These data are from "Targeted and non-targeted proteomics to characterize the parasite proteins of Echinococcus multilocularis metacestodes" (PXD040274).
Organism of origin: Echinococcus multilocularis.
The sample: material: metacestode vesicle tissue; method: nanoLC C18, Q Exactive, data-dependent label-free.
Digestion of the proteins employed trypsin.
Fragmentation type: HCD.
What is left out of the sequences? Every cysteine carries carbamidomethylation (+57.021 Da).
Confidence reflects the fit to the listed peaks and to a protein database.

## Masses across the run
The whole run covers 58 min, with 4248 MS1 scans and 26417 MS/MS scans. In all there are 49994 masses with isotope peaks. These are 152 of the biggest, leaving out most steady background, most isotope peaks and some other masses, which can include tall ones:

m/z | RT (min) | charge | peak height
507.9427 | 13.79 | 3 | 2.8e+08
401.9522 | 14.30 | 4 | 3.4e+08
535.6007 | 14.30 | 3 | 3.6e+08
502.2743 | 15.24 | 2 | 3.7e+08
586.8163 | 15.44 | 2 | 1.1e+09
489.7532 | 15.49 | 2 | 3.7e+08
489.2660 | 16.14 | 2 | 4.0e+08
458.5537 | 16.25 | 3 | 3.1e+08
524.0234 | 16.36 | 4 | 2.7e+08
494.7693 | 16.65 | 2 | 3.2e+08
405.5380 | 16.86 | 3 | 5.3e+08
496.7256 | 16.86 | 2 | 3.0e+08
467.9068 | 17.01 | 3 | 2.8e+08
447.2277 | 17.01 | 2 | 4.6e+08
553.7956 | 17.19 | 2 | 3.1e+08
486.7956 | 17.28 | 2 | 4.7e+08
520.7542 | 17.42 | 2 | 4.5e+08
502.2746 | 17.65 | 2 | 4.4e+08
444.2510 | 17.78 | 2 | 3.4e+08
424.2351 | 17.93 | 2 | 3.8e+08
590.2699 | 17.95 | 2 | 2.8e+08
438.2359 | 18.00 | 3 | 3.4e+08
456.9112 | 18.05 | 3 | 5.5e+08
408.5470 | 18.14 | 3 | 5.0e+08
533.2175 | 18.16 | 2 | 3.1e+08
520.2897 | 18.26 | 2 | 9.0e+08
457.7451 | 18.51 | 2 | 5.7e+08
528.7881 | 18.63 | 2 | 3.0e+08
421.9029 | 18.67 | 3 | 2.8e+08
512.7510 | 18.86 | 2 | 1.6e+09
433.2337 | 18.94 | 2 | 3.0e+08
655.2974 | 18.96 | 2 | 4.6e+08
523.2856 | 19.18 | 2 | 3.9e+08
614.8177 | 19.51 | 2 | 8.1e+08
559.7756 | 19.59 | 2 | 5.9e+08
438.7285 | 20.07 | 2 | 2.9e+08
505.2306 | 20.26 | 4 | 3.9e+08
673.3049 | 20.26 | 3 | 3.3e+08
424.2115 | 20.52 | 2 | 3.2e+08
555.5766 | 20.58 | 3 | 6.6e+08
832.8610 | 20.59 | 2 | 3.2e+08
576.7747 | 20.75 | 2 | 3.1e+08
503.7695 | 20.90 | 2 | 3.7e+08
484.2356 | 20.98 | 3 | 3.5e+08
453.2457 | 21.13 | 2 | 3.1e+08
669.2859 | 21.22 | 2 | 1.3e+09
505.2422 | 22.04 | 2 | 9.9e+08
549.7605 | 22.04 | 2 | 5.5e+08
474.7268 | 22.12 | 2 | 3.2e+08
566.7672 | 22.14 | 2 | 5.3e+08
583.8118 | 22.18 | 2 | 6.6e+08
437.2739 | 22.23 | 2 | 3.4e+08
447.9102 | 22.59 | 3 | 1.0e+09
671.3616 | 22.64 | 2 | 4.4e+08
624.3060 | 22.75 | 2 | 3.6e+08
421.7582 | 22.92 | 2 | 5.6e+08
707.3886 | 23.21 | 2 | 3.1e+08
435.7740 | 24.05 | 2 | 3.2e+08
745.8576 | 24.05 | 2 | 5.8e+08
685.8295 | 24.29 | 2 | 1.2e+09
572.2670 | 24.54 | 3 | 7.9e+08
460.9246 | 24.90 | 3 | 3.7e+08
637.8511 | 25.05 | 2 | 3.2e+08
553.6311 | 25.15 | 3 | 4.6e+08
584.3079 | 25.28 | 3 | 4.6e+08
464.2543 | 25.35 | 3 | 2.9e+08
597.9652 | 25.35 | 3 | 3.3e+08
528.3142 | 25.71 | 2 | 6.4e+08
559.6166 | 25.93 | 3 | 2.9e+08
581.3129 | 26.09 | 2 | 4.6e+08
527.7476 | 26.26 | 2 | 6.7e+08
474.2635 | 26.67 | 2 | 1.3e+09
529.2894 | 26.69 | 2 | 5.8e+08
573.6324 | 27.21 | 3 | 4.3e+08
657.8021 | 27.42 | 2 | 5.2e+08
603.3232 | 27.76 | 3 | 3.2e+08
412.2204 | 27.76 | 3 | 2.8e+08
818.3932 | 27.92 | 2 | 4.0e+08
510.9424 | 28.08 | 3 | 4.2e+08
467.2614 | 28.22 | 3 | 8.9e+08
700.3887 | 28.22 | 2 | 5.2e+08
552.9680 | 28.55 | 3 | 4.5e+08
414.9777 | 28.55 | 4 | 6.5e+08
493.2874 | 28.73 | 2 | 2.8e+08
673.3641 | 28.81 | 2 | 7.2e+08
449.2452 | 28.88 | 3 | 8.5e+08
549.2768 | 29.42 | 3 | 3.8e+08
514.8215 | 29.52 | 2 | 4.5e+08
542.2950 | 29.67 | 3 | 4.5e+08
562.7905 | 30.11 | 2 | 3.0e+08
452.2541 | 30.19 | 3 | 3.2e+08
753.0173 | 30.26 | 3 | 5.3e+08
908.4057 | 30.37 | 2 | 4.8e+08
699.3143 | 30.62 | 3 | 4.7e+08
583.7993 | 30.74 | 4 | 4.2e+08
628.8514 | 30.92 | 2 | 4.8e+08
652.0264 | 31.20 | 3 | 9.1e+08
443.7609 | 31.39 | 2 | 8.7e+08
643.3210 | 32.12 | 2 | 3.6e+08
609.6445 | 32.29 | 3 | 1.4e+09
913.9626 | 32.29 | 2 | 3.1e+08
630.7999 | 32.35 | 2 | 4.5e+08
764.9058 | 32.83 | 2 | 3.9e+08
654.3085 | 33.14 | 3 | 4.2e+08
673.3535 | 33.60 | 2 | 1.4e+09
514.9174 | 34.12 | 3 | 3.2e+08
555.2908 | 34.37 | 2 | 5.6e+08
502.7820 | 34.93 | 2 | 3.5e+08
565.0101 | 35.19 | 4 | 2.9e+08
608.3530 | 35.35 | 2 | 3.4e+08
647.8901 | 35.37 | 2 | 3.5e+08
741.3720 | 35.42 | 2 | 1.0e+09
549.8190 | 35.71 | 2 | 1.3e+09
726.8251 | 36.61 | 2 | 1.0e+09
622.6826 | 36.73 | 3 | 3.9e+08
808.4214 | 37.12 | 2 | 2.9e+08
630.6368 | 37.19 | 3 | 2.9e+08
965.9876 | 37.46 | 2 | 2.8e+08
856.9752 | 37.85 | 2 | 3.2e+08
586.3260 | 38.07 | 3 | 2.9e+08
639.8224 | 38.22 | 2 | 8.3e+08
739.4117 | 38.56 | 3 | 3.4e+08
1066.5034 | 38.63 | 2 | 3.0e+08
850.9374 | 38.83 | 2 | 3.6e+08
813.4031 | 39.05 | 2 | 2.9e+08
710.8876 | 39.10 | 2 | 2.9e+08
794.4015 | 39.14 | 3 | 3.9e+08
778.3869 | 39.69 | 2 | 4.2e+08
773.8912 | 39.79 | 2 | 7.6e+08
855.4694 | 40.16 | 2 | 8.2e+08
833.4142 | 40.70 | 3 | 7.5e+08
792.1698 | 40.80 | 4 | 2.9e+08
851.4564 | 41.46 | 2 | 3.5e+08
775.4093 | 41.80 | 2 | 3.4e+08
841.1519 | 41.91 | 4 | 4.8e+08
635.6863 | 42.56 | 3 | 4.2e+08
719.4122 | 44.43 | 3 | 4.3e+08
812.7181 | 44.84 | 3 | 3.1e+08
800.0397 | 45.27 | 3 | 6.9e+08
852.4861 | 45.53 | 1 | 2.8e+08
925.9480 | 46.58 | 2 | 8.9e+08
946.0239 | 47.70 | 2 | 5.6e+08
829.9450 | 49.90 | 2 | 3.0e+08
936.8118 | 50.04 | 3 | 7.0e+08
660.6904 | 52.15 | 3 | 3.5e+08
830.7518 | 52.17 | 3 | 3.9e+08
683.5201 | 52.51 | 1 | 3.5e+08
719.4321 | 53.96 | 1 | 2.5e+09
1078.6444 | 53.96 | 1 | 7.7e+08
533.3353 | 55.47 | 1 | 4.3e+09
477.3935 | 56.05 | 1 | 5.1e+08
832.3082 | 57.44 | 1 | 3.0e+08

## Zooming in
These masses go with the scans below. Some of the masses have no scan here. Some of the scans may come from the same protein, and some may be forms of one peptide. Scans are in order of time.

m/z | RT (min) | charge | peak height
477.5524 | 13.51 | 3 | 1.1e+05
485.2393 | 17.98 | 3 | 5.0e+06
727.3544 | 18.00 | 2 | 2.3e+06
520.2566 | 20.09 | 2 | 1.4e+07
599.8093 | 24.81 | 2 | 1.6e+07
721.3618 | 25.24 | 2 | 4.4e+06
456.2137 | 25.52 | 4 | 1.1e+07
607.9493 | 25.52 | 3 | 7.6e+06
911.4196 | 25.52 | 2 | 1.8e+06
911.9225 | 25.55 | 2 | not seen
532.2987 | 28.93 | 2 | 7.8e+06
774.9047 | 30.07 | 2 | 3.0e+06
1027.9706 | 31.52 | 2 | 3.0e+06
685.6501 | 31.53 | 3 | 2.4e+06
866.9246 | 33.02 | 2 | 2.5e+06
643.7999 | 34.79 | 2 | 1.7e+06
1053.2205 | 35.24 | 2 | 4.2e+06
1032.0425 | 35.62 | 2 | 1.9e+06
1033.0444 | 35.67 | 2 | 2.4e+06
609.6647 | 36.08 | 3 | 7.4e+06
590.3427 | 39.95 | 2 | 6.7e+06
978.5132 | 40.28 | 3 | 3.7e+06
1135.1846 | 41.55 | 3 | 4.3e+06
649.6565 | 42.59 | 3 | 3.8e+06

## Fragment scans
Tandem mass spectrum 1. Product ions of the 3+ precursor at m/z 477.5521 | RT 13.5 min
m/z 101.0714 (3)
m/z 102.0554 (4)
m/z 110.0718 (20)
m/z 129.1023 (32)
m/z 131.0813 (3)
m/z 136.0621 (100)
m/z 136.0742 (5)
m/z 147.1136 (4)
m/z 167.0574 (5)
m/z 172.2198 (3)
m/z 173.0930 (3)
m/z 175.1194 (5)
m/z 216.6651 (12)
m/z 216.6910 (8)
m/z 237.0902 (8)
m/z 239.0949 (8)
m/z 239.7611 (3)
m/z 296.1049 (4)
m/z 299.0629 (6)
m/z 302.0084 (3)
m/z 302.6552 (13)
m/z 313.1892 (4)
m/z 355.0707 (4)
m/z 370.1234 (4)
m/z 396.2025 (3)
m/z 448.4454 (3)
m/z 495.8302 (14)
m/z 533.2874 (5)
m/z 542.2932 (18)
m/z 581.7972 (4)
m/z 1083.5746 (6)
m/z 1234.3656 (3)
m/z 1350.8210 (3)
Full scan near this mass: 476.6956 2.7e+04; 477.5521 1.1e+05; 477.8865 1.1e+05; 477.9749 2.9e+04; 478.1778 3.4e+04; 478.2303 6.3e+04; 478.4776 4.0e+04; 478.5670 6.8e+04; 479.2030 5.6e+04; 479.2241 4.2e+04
Top hit: unknown

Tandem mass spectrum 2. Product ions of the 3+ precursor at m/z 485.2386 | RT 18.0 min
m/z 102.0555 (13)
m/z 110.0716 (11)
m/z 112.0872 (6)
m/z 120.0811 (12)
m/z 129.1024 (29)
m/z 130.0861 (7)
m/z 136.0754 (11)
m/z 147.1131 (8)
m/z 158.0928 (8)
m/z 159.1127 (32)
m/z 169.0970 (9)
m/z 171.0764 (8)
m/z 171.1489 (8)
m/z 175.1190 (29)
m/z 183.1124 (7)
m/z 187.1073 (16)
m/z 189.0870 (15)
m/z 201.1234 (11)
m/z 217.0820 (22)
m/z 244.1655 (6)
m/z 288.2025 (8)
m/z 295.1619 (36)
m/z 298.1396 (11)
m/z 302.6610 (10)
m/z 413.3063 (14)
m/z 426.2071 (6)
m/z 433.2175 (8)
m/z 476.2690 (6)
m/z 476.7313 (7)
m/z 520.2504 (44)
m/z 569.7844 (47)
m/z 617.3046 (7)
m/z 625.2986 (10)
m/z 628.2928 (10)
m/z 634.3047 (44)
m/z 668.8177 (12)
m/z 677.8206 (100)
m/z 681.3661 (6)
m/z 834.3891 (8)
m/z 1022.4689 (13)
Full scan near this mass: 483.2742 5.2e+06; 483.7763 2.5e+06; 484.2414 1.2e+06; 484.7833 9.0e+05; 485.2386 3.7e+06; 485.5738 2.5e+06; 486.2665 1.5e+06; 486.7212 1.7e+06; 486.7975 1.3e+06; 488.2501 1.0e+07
Top hit: VSEVSTFDRGNSR
Match confidence: 99%
Fragment assignments:
102.0555	Imm-E
112.0872	Imm-R-NH3
120.0811	Imm-F
158.0928	y1-NH3
159.1127	a2
169.0970	b2-H2O
171.0764	ST-H2O internal
175.1190	y1
187.1073	b2
189.0870	ST internal
217.0820	SE internal
295.1619	y5^2
298.1396	b3-H2O
426.2071	y7^2
433.2175	y4
476.7313	y8^2
520.2504	y9^2
569.7844	y10^2
625.2986	y11-H2O^2
634.3047	y11^2
668.8177	y12-H2O^2
677.8206	y12^2
834.3891	y7-NH3
1022.4689	y9-NH3

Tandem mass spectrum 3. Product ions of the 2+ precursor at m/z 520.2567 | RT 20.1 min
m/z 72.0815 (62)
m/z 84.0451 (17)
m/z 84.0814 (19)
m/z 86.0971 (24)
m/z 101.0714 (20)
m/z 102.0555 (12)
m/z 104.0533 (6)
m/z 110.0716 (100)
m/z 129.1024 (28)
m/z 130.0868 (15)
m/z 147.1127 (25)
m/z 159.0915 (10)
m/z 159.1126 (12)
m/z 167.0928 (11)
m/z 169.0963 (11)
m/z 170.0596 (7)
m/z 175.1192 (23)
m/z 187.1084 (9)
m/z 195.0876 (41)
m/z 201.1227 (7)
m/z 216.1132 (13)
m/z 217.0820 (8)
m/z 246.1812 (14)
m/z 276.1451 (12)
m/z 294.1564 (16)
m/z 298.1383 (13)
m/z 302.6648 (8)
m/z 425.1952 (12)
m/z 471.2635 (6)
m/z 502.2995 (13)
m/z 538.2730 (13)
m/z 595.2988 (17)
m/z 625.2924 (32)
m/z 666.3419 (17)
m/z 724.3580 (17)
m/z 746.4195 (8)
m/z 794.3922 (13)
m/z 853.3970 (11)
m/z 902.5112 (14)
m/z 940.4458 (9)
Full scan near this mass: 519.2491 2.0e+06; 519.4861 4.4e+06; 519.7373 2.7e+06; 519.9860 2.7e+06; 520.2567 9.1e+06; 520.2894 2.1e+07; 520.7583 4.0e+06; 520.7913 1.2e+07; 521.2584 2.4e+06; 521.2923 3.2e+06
Top hit: VSEVSTFDR
Match confidence: 99%
Fragment assignments:
72.0815	Imm-V
84.0451	Imm-E-H2O
102.0555	Imm-E
159.1126	a2
169.0963	b2-H2O
175.1192	y1
187.1084	b2
298.1383	b3-H2O
625.2924	y5
724.3580	y6
853.3970	y7
940.4458	y8
Likely interfering peptide: HGVMIGAQVK, 2+, precursor 520.29. Ions: y1 147.1127, b2 195.0876, y2 246.1812, b3 294.1564, b4 425.1952, y5 502.2995, b6 595.2988, b7 666.3419, y7 746.4195, b8 794.3922, y9 902.5112

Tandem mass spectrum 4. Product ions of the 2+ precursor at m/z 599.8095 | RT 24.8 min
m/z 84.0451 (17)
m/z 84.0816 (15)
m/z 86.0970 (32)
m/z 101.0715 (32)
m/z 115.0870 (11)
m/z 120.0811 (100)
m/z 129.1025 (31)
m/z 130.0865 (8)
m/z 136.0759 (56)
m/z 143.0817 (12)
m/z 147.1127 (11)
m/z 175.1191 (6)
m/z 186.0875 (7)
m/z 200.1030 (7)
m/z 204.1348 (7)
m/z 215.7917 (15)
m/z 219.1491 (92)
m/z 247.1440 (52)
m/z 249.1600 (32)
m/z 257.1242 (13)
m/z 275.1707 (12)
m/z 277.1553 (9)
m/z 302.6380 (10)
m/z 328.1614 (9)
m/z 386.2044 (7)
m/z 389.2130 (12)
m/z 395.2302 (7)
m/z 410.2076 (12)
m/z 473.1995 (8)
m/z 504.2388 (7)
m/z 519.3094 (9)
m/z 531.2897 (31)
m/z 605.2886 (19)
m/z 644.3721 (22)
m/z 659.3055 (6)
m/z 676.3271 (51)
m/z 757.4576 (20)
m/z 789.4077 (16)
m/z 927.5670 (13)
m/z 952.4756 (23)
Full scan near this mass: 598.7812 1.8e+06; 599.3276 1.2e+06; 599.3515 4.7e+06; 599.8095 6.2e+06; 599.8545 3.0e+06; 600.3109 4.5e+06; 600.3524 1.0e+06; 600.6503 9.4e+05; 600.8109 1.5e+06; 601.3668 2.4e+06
Top hit: FVYIATDNAGK
Match confidence: 99%
Fragment assignments:
84.0816	Imm-K-NH3
86.0970	Imm-L/I
120.0811	Imm-F
129.1025	y1-H2O
130.0865	y1-NH3
136.0759	Imm-Y
147.1127	y1
186.0875	NA internal
204.1348	y2
219.1491	a2
247.1440	b2
249.1600	YI-CO internal
275.1707	y3
277.1553	YI internal
386.2044	y8-H2O^2
389.2130	y4
410.2076	b3
504.2388	y5
605.2886	y6
659.3055	y7-NH3
676.3271	y7
789.4077	y8
952.4756	y9
Likely interfering peptide: AAQGLLLGAQQK, 2+, precursor 599.35. Ions: b2 143.0817, b4 328.1614, y5 531.2897, y6 644.3721, y7 757.4576, y9 927.5670

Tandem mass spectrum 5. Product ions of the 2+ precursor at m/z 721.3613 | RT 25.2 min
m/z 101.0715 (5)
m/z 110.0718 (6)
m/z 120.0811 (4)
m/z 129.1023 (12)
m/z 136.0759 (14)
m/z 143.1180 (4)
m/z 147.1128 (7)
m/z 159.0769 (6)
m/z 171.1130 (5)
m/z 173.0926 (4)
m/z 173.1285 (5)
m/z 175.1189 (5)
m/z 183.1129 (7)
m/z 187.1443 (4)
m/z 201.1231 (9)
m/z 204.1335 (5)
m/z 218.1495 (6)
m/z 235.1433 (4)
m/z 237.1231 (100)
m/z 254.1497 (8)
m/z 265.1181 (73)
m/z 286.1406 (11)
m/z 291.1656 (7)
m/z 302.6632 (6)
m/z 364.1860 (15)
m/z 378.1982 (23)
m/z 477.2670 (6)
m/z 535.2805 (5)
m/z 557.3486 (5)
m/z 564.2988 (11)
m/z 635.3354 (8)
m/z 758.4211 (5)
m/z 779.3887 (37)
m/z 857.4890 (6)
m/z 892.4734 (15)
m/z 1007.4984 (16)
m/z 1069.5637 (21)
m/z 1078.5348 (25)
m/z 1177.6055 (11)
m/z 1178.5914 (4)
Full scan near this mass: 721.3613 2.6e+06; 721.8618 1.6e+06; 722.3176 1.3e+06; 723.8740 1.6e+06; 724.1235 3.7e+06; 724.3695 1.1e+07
Top hit: TYVADLGSASVSSGK
Match confidence: 99%
Fragment assignments:
129.1023	y1-H2O
136.0759	Imm-Y
143.1180	VA-CO internal
147.1128	y1
159.0769	SA internal
171.1130	VA internal
204.1335	y2
237.1231	a2
265.1181	b2
286.1406	VAD internal
291.1656	y3
364.1860	b3
378.1982	y4
477.2670	y5
564.2988	y6
635.3354	y7
779.3887	y9
892.4734	y10
1007.4984	y11
1078.5348	y12
1177.6055	y13

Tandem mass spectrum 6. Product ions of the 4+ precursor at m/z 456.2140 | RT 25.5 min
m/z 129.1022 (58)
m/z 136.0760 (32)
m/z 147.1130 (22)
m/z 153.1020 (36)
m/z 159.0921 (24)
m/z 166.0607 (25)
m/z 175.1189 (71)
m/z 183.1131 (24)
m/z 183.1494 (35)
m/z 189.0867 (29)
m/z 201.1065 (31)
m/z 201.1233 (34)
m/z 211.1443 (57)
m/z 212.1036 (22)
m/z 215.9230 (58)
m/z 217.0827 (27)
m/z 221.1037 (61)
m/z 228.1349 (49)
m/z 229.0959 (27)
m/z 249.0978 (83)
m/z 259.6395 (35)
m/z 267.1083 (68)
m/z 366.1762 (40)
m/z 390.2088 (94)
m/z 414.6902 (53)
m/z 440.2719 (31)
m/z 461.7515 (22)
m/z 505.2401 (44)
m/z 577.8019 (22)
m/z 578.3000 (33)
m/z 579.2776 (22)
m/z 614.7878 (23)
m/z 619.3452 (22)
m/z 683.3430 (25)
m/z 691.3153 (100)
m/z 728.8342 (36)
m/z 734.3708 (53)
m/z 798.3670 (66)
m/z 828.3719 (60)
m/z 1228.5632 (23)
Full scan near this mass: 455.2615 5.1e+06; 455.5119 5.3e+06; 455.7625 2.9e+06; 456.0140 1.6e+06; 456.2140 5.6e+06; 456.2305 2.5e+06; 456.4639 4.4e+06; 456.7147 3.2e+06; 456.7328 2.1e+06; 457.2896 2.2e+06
Top hit: VEHPMASELHWDGTGR
Match confidence: 99%
Fragment assignments:
159.0921	Imm-W
175.1189	y1
201.1233	a2
366.1762	b3
390.2088	y4
414.6902	y7^2
505.2401	y5
614.7878	y11^2
691.3153	y6
728.8342	y13^2
828.3719	y7
1228.5632	y11

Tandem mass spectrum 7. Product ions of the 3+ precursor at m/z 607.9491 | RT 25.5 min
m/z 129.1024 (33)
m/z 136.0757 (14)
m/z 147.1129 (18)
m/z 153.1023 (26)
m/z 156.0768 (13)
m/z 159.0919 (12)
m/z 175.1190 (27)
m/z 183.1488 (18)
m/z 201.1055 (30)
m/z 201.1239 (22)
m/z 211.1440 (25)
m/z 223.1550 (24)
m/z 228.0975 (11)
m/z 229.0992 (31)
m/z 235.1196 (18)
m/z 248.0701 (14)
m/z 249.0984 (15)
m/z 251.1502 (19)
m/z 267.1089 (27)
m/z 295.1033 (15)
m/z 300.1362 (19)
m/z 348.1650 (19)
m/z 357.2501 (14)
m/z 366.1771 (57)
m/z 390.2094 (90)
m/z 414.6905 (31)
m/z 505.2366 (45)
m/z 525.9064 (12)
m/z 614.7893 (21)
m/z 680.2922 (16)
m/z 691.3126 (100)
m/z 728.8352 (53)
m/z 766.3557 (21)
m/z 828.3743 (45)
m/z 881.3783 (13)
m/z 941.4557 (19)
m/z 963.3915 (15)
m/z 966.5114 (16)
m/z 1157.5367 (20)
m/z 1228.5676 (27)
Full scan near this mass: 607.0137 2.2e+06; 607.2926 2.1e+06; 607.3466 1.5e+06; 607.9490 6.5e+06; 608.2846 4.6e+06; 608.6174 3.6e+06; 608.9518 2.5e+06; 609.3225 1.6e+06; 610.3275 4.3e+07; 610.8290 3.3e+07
The same neutral mass as scan 6, at another charge and at about the same time. The peaks in common include scan 6's y4, y5, y6, y7, y7^2, y11, y11^2 and y13^2.
Top hit: VEHPMASELHWDGTGR
Match confidence: 99%
Fragment assignments:
159.0919	Imm-W
175.1190	y1
201.1055	PM-CO internal
201.1239	a2
223.1550	LH-CO internal
229.0992	PM internal
235.1196	HP internal
249.0984	EH-H2O internal
251.1502	LH internal
267.1089	EH internal
300.1362	PMA internal
348.1650	b3-H2O
366.1771	b3
390.2094	y4
414.6905	y7^2
505.2366	y5
614.7893	y11^2
691.3126	y6
728.8352	y13^2
828.3743	y7
881.3783	b8
941.4557	y8
1157.5367	y10
1228.5676	y11

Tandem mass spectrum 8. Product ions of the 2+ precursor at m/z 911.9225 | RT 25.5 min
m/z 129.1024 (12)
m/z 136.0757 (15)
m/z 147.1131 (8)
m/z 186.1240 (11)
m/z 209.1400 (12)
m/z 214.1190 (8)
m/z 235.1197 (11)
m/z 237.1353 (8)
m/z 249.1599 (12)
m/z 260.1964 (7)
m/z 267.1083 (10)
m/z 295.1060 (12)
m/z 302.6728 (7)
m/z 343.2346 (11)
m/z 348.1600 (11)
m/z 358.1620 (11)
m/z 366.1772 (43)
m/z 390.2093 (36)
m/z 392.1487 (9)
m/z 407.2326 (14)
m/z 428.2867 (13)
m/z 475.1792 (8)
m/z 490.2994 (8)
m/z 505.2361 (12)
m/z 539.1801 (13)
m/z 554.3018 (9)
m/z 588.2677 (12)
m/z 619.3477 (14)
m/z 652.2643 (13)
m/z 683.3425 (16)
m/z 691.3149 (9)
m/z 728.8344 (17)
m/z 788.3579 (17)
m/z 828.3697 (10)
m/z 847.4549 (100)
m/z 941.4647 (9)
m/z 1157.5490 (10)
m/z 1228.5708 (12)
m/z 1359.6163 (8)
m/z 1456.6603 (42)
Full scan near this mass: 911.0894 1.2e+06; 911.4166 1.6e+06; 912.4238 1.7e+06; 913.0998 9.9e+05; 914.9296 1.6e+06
Top hit: VEHPMASELHWDGTGR with an M+1 precursor
Match confidence: 99%
Fragment assignments:
366.1772	b3
390.2093	y4
505.2361	y5
691.3149	y6
728.8344	y13^2
788.3579	y14-H2O^2
828.3697	y7
941.4647	y8
1228.5708	y11
1359.6163	y12
1456.6603	y13

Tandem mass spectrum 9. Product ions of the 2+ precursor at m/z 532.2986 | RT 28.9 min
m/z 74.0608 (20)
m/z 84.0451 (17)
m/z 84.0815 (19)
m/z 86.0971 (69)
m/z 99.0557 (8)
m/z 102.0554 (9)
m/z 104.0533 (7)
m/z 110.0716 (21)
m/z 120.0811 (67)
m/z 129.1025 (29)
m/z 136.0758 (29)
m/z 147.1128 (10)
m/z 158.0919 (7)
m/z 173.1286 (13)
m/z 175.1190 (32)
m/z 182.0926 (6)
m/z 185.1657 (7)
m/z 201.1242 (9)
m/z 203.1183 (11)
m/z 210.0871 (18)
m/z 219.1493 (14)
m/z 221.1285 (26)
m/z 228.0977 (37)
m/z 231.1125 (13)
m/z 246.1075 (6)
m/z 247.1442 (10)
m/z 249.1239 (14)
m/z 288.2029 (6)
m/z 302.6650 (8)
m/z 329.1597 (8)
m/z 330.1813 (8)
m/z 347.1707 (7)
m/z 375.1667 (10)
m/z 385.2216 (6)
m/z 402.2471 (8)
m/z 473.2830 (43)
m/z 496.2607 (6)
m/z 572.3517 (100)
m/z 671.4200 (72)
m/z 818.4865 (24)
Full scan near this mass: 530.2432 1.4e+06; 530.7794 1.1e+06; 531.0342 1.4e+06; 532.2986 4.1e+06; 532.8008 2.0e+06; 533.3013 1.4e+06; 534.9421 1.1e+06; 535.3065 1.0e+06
Top hit: GSTFVVANLR
Match confidence: 99%
Fragment assignments:
74.0608	Imm-T
86.0971	Imm-L/I
120.0811	Imm-F
158.0919	y1-NH3
175.1190	y1
219.1493	FV-CO internal
221.1285	TF-CO internal
228.0977	b3-H2O
231.1125	TF-H2O internal
246.1075	b3
247.1442	FV internal
249.1239	TF internal
288.2029	y2
375.1667	b4-H2O
385.2216	y3-NH3
402.2471	y3
473.2830	y4
572.3517	y5
671.4200	y6
818.4865	y7

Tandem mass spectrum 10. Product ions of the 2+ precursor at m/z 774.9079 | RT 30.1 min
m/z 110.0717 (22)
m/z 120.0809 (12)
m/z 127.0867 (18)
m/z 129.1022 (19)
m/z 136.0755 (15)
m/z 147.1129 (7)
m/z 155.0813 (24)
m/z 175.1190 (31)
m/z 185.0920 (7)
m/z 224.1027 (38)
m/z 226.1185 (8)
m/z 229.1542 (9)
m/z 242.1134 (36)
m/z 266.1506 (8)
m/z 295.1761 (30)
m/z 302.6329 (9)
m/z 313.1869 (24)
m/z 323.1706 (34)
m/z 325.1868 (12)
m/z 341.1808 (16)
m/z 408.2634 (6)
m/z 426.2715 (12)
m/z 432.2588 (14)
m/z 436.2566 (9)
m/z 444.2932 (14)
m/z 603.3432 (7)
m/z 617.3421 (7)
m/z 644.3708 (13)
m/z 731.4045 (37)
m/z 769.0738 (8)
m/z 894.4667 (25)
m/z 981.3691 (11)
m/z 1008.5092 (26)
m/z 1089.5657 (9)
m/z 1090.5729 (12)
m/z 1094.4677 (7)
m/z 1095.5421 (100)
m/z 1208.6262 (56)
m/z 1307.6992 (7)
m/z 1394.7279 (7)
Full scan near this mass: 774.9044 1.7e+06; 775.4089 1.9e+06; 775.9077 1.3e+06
Top hit: GPSVISNYSAEAVVR
Match confidence: 99%
Fragment assignments:
127.0867	a2
136.0755	Imm-Y
155.0813	b2
175.1190	y1
185.0920	PS internal
224.1027	b3-H2O
242.1134	b3
313.1869	a4
323.1706	b4-H2O
341.1808	b4
436.2566	b5-H2O
444.2932	y4
644.3708	y6
731.4045	y7
894.4667	y8
1008.5092	y9
1095.5421	y10
1208.6262	y11
1307.6992	y12
1394.7279	y13

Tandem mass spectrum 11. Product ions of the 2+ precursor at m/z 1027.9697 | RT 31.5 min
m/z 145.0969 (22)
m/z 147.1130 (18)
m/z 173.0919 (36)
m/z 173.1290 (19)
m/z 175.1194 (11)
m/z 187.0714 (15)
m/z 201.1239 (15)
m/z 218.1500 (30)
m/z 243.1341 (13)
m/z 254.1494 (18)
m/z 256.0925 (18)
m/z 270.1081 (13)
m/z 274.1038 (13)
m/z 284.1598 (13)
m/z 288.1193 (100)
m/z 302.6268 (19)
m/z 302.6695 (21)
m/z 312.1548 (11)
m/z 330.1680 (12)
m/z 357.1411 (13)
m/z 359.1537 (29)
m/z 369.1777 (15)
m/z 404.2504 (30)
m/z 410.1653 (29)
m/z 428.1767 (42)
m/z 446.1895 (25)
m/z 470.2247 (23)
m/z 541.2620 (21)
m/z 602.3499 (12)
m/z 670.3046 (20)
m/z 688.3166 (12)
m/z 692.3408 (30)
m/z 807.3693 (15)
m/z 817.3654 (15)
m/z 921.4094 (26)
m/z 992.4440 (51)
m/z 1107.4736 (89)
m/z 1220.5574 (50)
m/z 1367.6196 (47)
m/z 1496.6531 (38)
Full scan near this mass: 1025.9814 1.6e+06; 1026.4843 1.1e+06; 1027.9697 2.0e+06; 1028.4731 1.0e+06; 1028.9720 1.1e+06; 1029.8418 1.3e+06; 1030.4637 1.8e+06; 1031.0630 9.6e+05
Top hit: TADASIEFIDANDCQSVAK
Match confidence: 99%
Fragment assignments:
145.0969	a2
147.1130	y1
173.0919	b2
187.0714	AD internal
201.1239	y2-NH3
218.1500	y2
243.1341	IE internal
256.0925	DAS-H2O internal
270.1081	b3-H2O
274.1038	DAS internal
288.1193	b3
312.1548	SIE-H2O internal
330.1680	SIE internal
359.1537	b4
404.2504	y4
428.1767	b5-H2O
446.1895	b5
541.2620	b6-H2O
670.3046	b7-H2O
688.3166	b7
692.3408	y6
807.3693	y7
817.3654	b8-H2O
921.4094	y8
992.4440	y9
1107.4736	y10
1220.5574	y11
1367.6196	y12

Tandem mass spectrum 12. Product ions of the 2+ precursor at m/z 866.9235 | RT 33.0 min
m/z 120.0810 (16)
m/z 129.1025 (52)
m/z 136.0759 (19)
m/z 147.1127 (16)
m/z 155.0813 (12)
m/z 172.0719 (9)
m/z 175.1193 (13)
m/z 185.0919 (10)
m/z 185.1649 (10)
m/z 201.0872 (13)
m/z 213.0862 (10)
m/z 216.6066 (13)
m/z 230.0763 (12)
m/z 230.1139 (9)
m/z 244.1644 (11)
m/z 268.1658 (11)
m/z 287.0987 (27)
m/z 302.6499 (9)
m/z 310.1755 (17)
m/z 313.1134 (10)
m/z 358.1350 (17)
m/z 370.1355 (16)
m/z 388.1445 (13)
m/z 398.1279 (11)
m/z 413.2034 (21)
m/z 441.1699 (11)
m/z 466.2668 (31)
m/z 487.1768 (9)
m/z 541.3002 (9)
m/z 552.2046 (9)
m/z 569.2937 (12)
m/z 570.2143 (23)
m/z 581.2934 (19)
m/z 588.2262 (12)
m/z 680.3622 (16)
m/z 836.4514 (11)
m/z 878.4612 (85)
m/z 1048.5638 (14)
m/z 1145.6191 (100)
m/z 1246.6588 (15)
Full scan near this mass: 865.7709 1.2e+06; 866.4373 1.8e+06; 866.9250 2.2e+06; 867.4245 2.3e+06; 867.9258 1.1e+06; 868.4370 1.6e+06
Top hit: GGGDAETPGLPSIDGVYK
Match confidence: 99%
Fragment assignments:
129.1025	y1-H2O
136.0759	Imm-Y
147.1127	y1
155.0813	PG internal
172.0719	b3
185.0919	PS internal
201.0872	AE internal
230.0763	GGD internal
268.1658	PGL internal
287.0987	b4
310.1755	y2
358.1350	b5
413.2034	PSID internal
466.2668	y4
487.1768	b6
569.2937	PSIDGV internal
570.2143	b7-H2O
581.2934	y5
588.2262	b7
878.4612	y8
1048.5638	y10
1145.6191	y11
1246.6588	y12

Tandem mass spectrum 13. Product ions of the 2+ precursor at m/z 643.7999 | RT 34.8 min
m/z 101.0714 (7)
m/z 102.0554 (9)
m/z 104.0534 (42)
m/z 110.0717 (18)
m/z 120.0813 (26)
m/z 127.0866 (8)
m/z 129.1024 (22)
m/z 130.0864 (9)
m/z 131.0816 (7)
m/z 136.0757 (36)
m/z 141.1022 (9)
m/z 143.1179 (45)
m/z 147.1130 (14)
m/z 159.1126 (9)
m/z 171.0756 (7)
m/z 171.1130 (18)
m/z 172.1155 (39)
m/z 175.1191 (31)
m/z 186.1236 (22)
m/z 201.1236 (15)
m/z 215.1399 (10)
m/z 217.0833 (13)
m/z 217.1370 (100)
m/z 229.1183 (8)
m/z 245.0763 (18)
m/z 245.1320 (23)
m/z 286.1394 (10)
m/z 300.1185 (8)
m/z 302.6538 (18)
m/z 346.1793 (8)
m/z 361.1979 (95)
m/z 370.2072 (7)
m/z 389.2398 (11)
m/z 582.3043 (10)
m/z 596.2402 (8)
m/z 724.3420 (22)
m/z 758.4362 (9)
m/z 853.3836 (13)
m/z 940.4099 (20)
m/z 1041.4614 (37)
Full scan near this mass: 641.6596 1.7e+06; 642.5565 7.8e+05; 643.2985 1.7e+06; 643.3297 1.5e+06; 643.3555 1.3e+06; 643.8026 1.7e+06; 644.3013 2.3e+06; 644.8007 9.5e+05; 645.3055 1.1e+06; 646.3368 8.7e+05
Top hit: MLTSEFTDWR with an M+1 precursor
Match confidence: 99%
Fragment assignments:
102.0554	Imm-E
104.0534	Imm-M
120.0813	Imm-F
175.1191	y1
215.1399	LT internal
217.0833	SE internal
217.1370	a2
245.1320	b2
346.1793	b3
361.1979	y2
724.3420	y5
853.3836	y6
940.4099	y7
1041.4614	y8

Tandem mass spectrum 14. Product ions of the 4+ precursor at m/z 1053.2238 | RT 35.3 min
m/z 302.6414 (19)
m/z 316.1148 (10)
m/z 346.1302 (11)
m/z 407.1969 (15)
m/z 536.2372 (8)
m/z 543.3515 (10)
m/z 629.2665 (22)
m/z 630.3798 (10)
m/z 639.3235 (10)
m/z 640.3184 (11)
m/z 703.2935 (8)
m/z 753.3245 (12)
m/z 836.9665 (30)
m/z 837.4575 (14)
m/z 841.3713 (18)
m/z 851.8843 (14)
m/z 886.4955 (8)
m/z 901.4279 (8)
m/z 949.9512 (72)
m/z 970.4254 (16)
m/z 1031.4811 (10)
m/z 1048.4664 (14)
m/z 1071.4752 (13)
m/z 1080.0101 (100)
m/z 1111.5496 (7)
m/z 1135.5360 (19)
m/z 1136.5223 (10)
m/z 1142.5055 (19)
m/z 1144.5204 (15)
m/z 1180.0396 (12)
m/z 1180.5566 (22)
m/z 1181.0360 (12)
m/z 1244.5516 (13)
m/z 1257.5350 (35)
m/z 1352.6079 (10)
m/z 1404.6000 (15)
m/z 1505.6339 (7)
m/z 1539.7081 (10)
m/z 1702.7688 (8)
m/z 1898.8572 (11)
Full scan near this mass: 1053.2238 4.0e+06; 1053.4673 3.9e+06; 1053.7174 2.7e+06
Top hit: GRPGAAESDETADFTTDEAEPYPVYSTFRPEVNSDMEK with an M+1 precursor
Match confidence: 99%
Fragment assignments:
316.1148	DEA internal
407.1969	y3
536.2372	b11^2
629.2665	b13^2
639.3235	b7
753.3245	b15^2
841.3713	b9
851.8843	y14^2
901.4279	y15^2
949.9512	y16^2
970.4254	b10
1031.4811	y17^2
1048.4664	y9
1071.4752	b11
1080.0101	y18^2
1135.5360	y19-H2O^2
1142.5055	b12
1144.5204	y19^2
1180.0396	y20^2
1244.5516	y21^2
1257.5350	b13
1352.6079	y23^2
1404.6000	b14
1505.6339	b15
1539.7081	y13
1702.7688	y14

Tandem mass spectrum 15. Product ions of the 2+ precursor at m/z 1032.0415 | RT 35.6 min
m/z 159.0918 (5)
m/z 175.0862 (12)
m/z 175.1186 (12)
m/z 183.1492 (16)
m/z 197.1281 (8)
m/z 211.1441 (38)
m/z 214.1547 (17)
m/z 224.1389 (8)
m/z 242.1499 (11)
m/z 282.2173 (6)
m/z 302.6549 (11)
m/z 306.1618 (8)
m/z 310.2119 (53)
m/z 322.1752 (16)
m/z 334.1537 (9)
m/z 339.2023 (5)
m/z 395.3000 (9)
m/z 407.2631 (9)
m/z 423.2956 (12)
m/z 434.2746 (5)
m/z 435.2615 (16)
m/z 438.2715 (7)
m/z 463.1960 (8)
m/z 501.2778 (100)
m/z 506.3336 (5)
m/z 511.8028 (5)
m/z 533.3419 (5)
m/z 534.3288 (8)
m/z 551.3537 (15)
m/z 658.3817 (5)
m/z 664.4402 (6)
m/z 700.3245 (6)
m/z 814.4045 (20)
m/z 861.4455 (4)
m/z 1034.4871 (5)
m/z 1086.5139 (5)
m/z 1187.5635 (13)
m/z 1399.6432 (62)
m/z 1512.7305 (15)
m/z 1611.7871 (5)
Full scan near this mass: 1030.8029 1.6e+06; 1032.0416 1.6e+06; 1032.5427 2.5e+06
Top hit: QLPLVLPDTGSQPTDPSAAR
Match confidence: 99%
Fragment assignments:
175.1186	y1
183.1492	LP-CO internal
211.1441	LP internal
214.1547	a2
224.1389	b2-H2O
242.1499	b2
310.2119	PLV internal
322.1752	b3-NH3
339.2023	b3
423.2956	LPLV internal
434.2746	b4-H2O
435.2615	b4-NH3
501.2778	y5
533.3419	b5-H2O
534.3288	b5-NH3
551.3537	b5
664.4402	b6
700.3245	y14^2
814.4045	y8
1086.5139	y11
1187.5635	y12
1399.6432	y14
1512.7305	y15
1611.7871	y16

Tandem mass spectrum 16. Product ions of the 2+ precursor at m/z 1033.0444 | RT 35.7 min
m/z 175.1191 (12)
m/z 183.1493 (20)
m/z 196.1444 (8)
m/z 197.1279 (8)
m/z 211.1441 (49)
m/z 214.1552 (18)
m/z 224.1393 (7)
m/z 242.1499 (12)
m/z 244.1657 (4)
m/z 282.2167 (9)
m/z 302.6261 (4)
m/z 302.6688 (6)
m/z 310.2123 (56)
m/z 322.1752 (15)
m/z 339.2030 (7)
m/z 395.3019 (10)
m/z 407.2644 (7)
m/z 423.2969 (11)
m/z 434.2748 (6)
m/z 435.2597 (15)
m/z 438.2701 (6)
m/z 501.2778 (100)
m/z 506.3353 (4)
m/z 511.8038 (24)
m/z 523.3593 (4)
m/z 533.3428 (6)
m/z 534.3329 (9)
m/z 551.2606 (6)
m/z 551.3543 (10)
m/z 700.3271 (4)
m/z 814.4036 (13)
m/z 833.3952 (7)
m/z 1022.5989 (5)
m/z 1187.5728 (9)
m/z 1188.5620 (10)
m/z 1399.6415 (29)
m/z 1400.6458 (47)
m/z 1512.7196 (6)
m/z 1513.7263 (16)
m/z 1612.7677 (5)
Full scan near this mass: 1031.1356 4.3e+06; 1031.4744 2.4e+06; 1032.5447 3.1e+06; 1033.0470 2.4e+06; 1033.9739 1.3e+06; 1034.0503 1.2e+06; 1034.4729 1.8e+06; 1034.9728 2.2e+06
Top hit: QLPLVLPDTGSQPTDPSAAR with an M+2 precursor
Match confidence: 90%
Fragment assignments:
175.1191	y1
183.1493	LP-CO internal
211.1441	LP internal
214.1552	a2
224.1393	b2-H2O
242.1499	b2
310.2123	PLV internal
322.1752	b3-NH3
339.2030	b3
423.2969	LPLV internal
434.2748	b4-H2O
435.2597	b4-NH3
501.2778	y5
523.3593	a5
533.3428	b5-H2O
534.3329	b5-NH3
551.3543	b5
700.3271	y14^2
814.4036	y8
1187.5728	y12
1399.6415	y14
1400.6458	y14 M+1
1512.7196	y15
1513.7263	y15 M+1

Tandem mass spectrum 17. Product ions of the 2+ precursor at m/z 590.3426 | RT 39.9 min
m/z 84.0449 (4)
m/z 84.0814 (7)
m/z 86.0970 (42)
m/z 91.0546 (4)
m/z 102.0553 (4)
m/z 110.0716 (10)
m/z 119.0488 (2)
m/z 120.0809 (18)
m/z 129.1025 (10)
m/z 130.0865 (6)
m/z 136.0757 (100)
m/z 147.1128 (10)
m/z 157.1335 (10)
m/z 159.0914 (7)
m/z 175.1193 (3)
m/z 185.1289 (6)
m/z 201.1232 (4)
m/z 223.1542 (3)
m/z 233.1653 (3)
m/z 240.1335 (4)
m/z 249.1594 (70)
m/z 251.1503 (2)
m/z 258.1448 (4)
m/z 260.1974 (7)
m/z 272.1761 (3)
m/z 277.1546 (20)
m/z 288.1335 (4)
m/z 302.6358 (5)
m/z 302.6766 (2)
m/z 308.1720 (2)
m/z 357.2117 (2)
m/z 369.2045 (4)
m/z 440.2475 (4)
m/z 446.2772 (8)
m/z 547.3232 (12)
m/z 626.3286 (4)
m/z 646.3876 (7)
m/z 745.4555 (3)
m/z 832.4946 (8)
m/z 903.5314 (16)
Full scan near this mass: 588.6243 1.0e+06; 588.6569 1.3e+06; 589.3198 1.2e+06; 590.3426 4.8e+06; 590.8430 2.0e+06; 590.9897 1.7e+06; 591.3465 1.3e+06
Top hit: YLASVVTWLK
Match confidence: 99%
Fragment assignments:
84.0814	Imm-K-NH3
86.0970	Imm-L/I
129.1025	y1-H2O
130.0865	y1-NH3
136.0757	Imm-Y
147.1128	y1
157.1335	LA-CO internal
159.0914	Imm-W
185.1289	LA internal
201.1232	VT internal
240.1335	ASV-H2O internal
249.1594	a2
258.1448	ASV internal
260.1974	y2
277.1546	b2
288.1335	TW internal
357.2117	ASVV internal
446.2772	y3
547.3232	y4
646.3876	y5
745.4555	y6
832.4946	y7
903.5314	y8

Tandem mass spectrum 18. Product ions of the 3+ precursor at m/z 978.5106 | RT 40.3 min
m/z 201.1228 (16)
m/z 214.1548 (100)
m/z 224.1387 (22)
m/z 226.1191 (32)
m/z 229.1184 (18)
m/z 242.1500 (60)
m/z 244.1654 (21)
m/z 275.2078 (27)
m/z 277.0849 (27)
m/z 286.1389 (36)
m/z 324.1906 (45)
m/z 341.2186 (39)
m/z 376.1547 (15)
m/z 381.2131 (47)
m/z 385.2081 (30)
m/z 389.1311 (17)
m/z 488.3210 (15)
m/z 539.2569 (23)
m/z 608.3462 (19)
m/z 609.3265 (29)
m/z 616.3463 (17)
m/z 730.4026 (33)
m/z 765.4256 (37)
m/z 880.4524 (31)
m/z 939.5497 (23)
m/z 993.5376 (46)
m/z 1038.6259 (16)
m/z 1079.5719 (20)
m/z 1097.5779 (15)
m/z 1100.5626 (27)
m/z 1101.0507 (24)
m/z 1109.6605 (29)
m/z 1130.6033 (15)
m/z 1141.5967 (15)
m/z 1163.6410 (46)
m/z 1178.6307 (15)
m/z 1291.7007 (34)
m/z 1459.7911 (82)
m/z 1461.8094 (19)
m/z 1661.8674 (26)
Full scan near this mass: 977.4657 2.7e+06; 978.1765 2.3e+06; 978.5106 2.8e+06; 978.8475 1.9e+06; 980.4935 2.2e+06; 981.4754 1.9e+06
Top hit: no reliable match

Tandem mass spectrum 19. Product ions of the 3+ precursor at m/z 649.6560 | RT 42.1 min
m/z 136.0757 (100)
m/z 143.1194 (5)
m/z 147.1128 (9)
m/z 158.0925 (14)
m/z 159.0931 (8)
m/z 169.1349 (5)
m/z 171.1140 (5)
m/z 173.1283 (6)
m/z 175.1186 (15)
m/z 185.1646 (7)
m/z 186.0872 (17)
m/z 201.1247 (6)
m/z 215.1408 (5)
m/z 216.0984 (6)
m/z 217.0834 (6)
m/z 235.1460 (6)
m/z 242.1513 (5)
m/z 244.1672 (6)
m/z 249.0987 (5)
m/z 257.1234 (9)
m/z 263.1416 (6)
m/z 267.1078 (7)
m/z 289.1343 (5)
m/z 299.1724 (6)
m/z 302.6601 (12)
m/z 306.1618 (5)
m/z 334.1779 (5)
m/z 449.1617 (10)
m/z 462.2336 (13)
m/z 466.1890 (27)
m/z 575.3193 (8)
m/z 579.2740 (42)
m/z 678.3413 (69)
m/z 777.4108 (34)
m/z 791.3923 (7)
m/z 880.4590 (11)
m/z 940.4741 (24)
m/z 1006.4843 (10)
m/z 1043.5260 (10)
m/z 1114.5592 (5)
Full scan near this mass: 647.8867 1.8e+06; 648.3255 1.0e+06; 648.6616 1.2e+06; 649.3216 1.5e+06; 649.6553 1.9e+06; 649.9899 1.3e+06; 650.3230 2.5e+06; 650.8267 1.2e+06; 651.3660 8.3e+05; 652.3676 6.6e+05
Top hit: no confident match

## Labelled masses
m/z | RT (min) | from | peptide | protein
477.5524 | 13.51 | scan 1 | unknown | -
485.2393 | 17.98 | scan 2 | VSEVSTFDRGNSR | Eukaryotic translation initiation factor 3 subunit B (A0A068Y295)
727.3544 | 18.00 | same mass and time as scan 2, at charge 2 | VSEVSTFDRGNSR | Eukaryotic translation initiation factor 3 subunit B (A0A068Y295)
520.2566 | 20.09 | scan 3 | VSEVSTFDR | Eukaryotic translation initiation factor 3 subunit B (A0A068Y295)
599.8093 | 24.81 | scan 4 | FVYIATDNAGK | Eukaryotic translation initiation factor 3 subunit B (A0A068Y295)
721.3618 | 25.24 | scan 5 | TYVADLGSASVSSGK | Expressed conserved protein (A0A068YKY0)
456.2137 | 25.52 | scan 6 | VEHPMASELHWDGTGR | Eukaryotic translation initiation factor 3 subunit B (A0A068Y295)
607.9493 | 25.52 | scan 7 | VEHPMASELHWDGTGR | Eukaryotic translation initiation factor 3 subunit B (A0A068Y295)
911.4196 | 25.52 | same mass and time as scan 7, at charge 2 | VEHPMASELHWDGTGR | Eukaryotic translation initiation factor 3 subunit B (A0A068Y295)
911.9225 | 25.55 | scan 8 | VEHPMASELHWDGTGR with an M+1 precursor | Eukaryotic translation initiation factor 3 subunit B (A0A068Y295)
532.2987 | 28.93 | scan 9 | GSTFVVANLR | Eukaryotic translation initiation factor 3 subunit B (A0A068Y295)
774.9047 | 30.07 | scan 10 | GPSVISNYSAEAVVR | Expressed conserved protein (A0A068YKY0)
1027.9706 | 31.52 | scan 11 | TADASIEFIDANDCQSVAK | Eukaryotic translation initiation factor 3 subunit B (A0A068Y295)
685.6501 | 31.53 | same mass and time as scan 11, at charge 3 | TADASIEFIDANDCQSVAK | Eukaryotic translation initiation factor 3 subunit B (A0A068Y295)
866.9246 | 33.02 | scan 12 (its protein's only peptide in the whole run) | GGGDAETPGLPSIDGVYK | N acetylated alpha linked acidic dipeptidase 2 (A0A068YGH7) (rests on one peptide)
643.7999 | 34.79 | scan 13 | MLTSEFTDWR with an M+1 precursor | Eukaryotic translation initiation factor 3 subunit B (A0A068Y295)
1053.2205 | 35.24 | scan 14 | GRPGAAESDETADFTTDEAEPYPVYSTFRPEVNSDMEK with an M+1 precursor | Expressed conserved protein (A0A068YKY0)
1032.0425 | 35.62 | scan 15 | QLPLVLPDTGSQPTDPSAAR | Expressed conserved protein (A0A068YKY0)
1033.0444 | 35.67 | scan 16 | QLPLVLPDTGSQPTDPSAAR with an M+2 precursor | Expressed conserved protein (A0A068YKY0)
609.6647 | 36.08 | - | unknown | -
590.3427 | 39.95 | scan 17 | YLASVVTWLK | Eukaryotic translation initiation factor 3 subunit B (A0A068Y295)
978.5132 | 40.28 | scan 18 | unknown | -
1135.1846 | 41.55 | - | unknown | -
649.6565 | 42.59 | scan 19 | unknown | -

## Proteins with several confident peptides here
- Scans 2, 3, 4, 6, 7, 8, 9, 11, 13 and 17: 8 peptides of Eukaryotic translation initiation factor 3 subunit B (EmuJ_000445000, A0A068Y295). These scans cover residues 433-443, 457-469, 479-533 and 612-621 of its 670 residues.
- Scans 5, 10, 14, 15 and 16: 4 peptides of Expressed conserved protein (EmuJ_001061900, A0A068YKY0). These scans cover residues 251-288, 363-382, 428-442 and 527-541 of its 666 residues.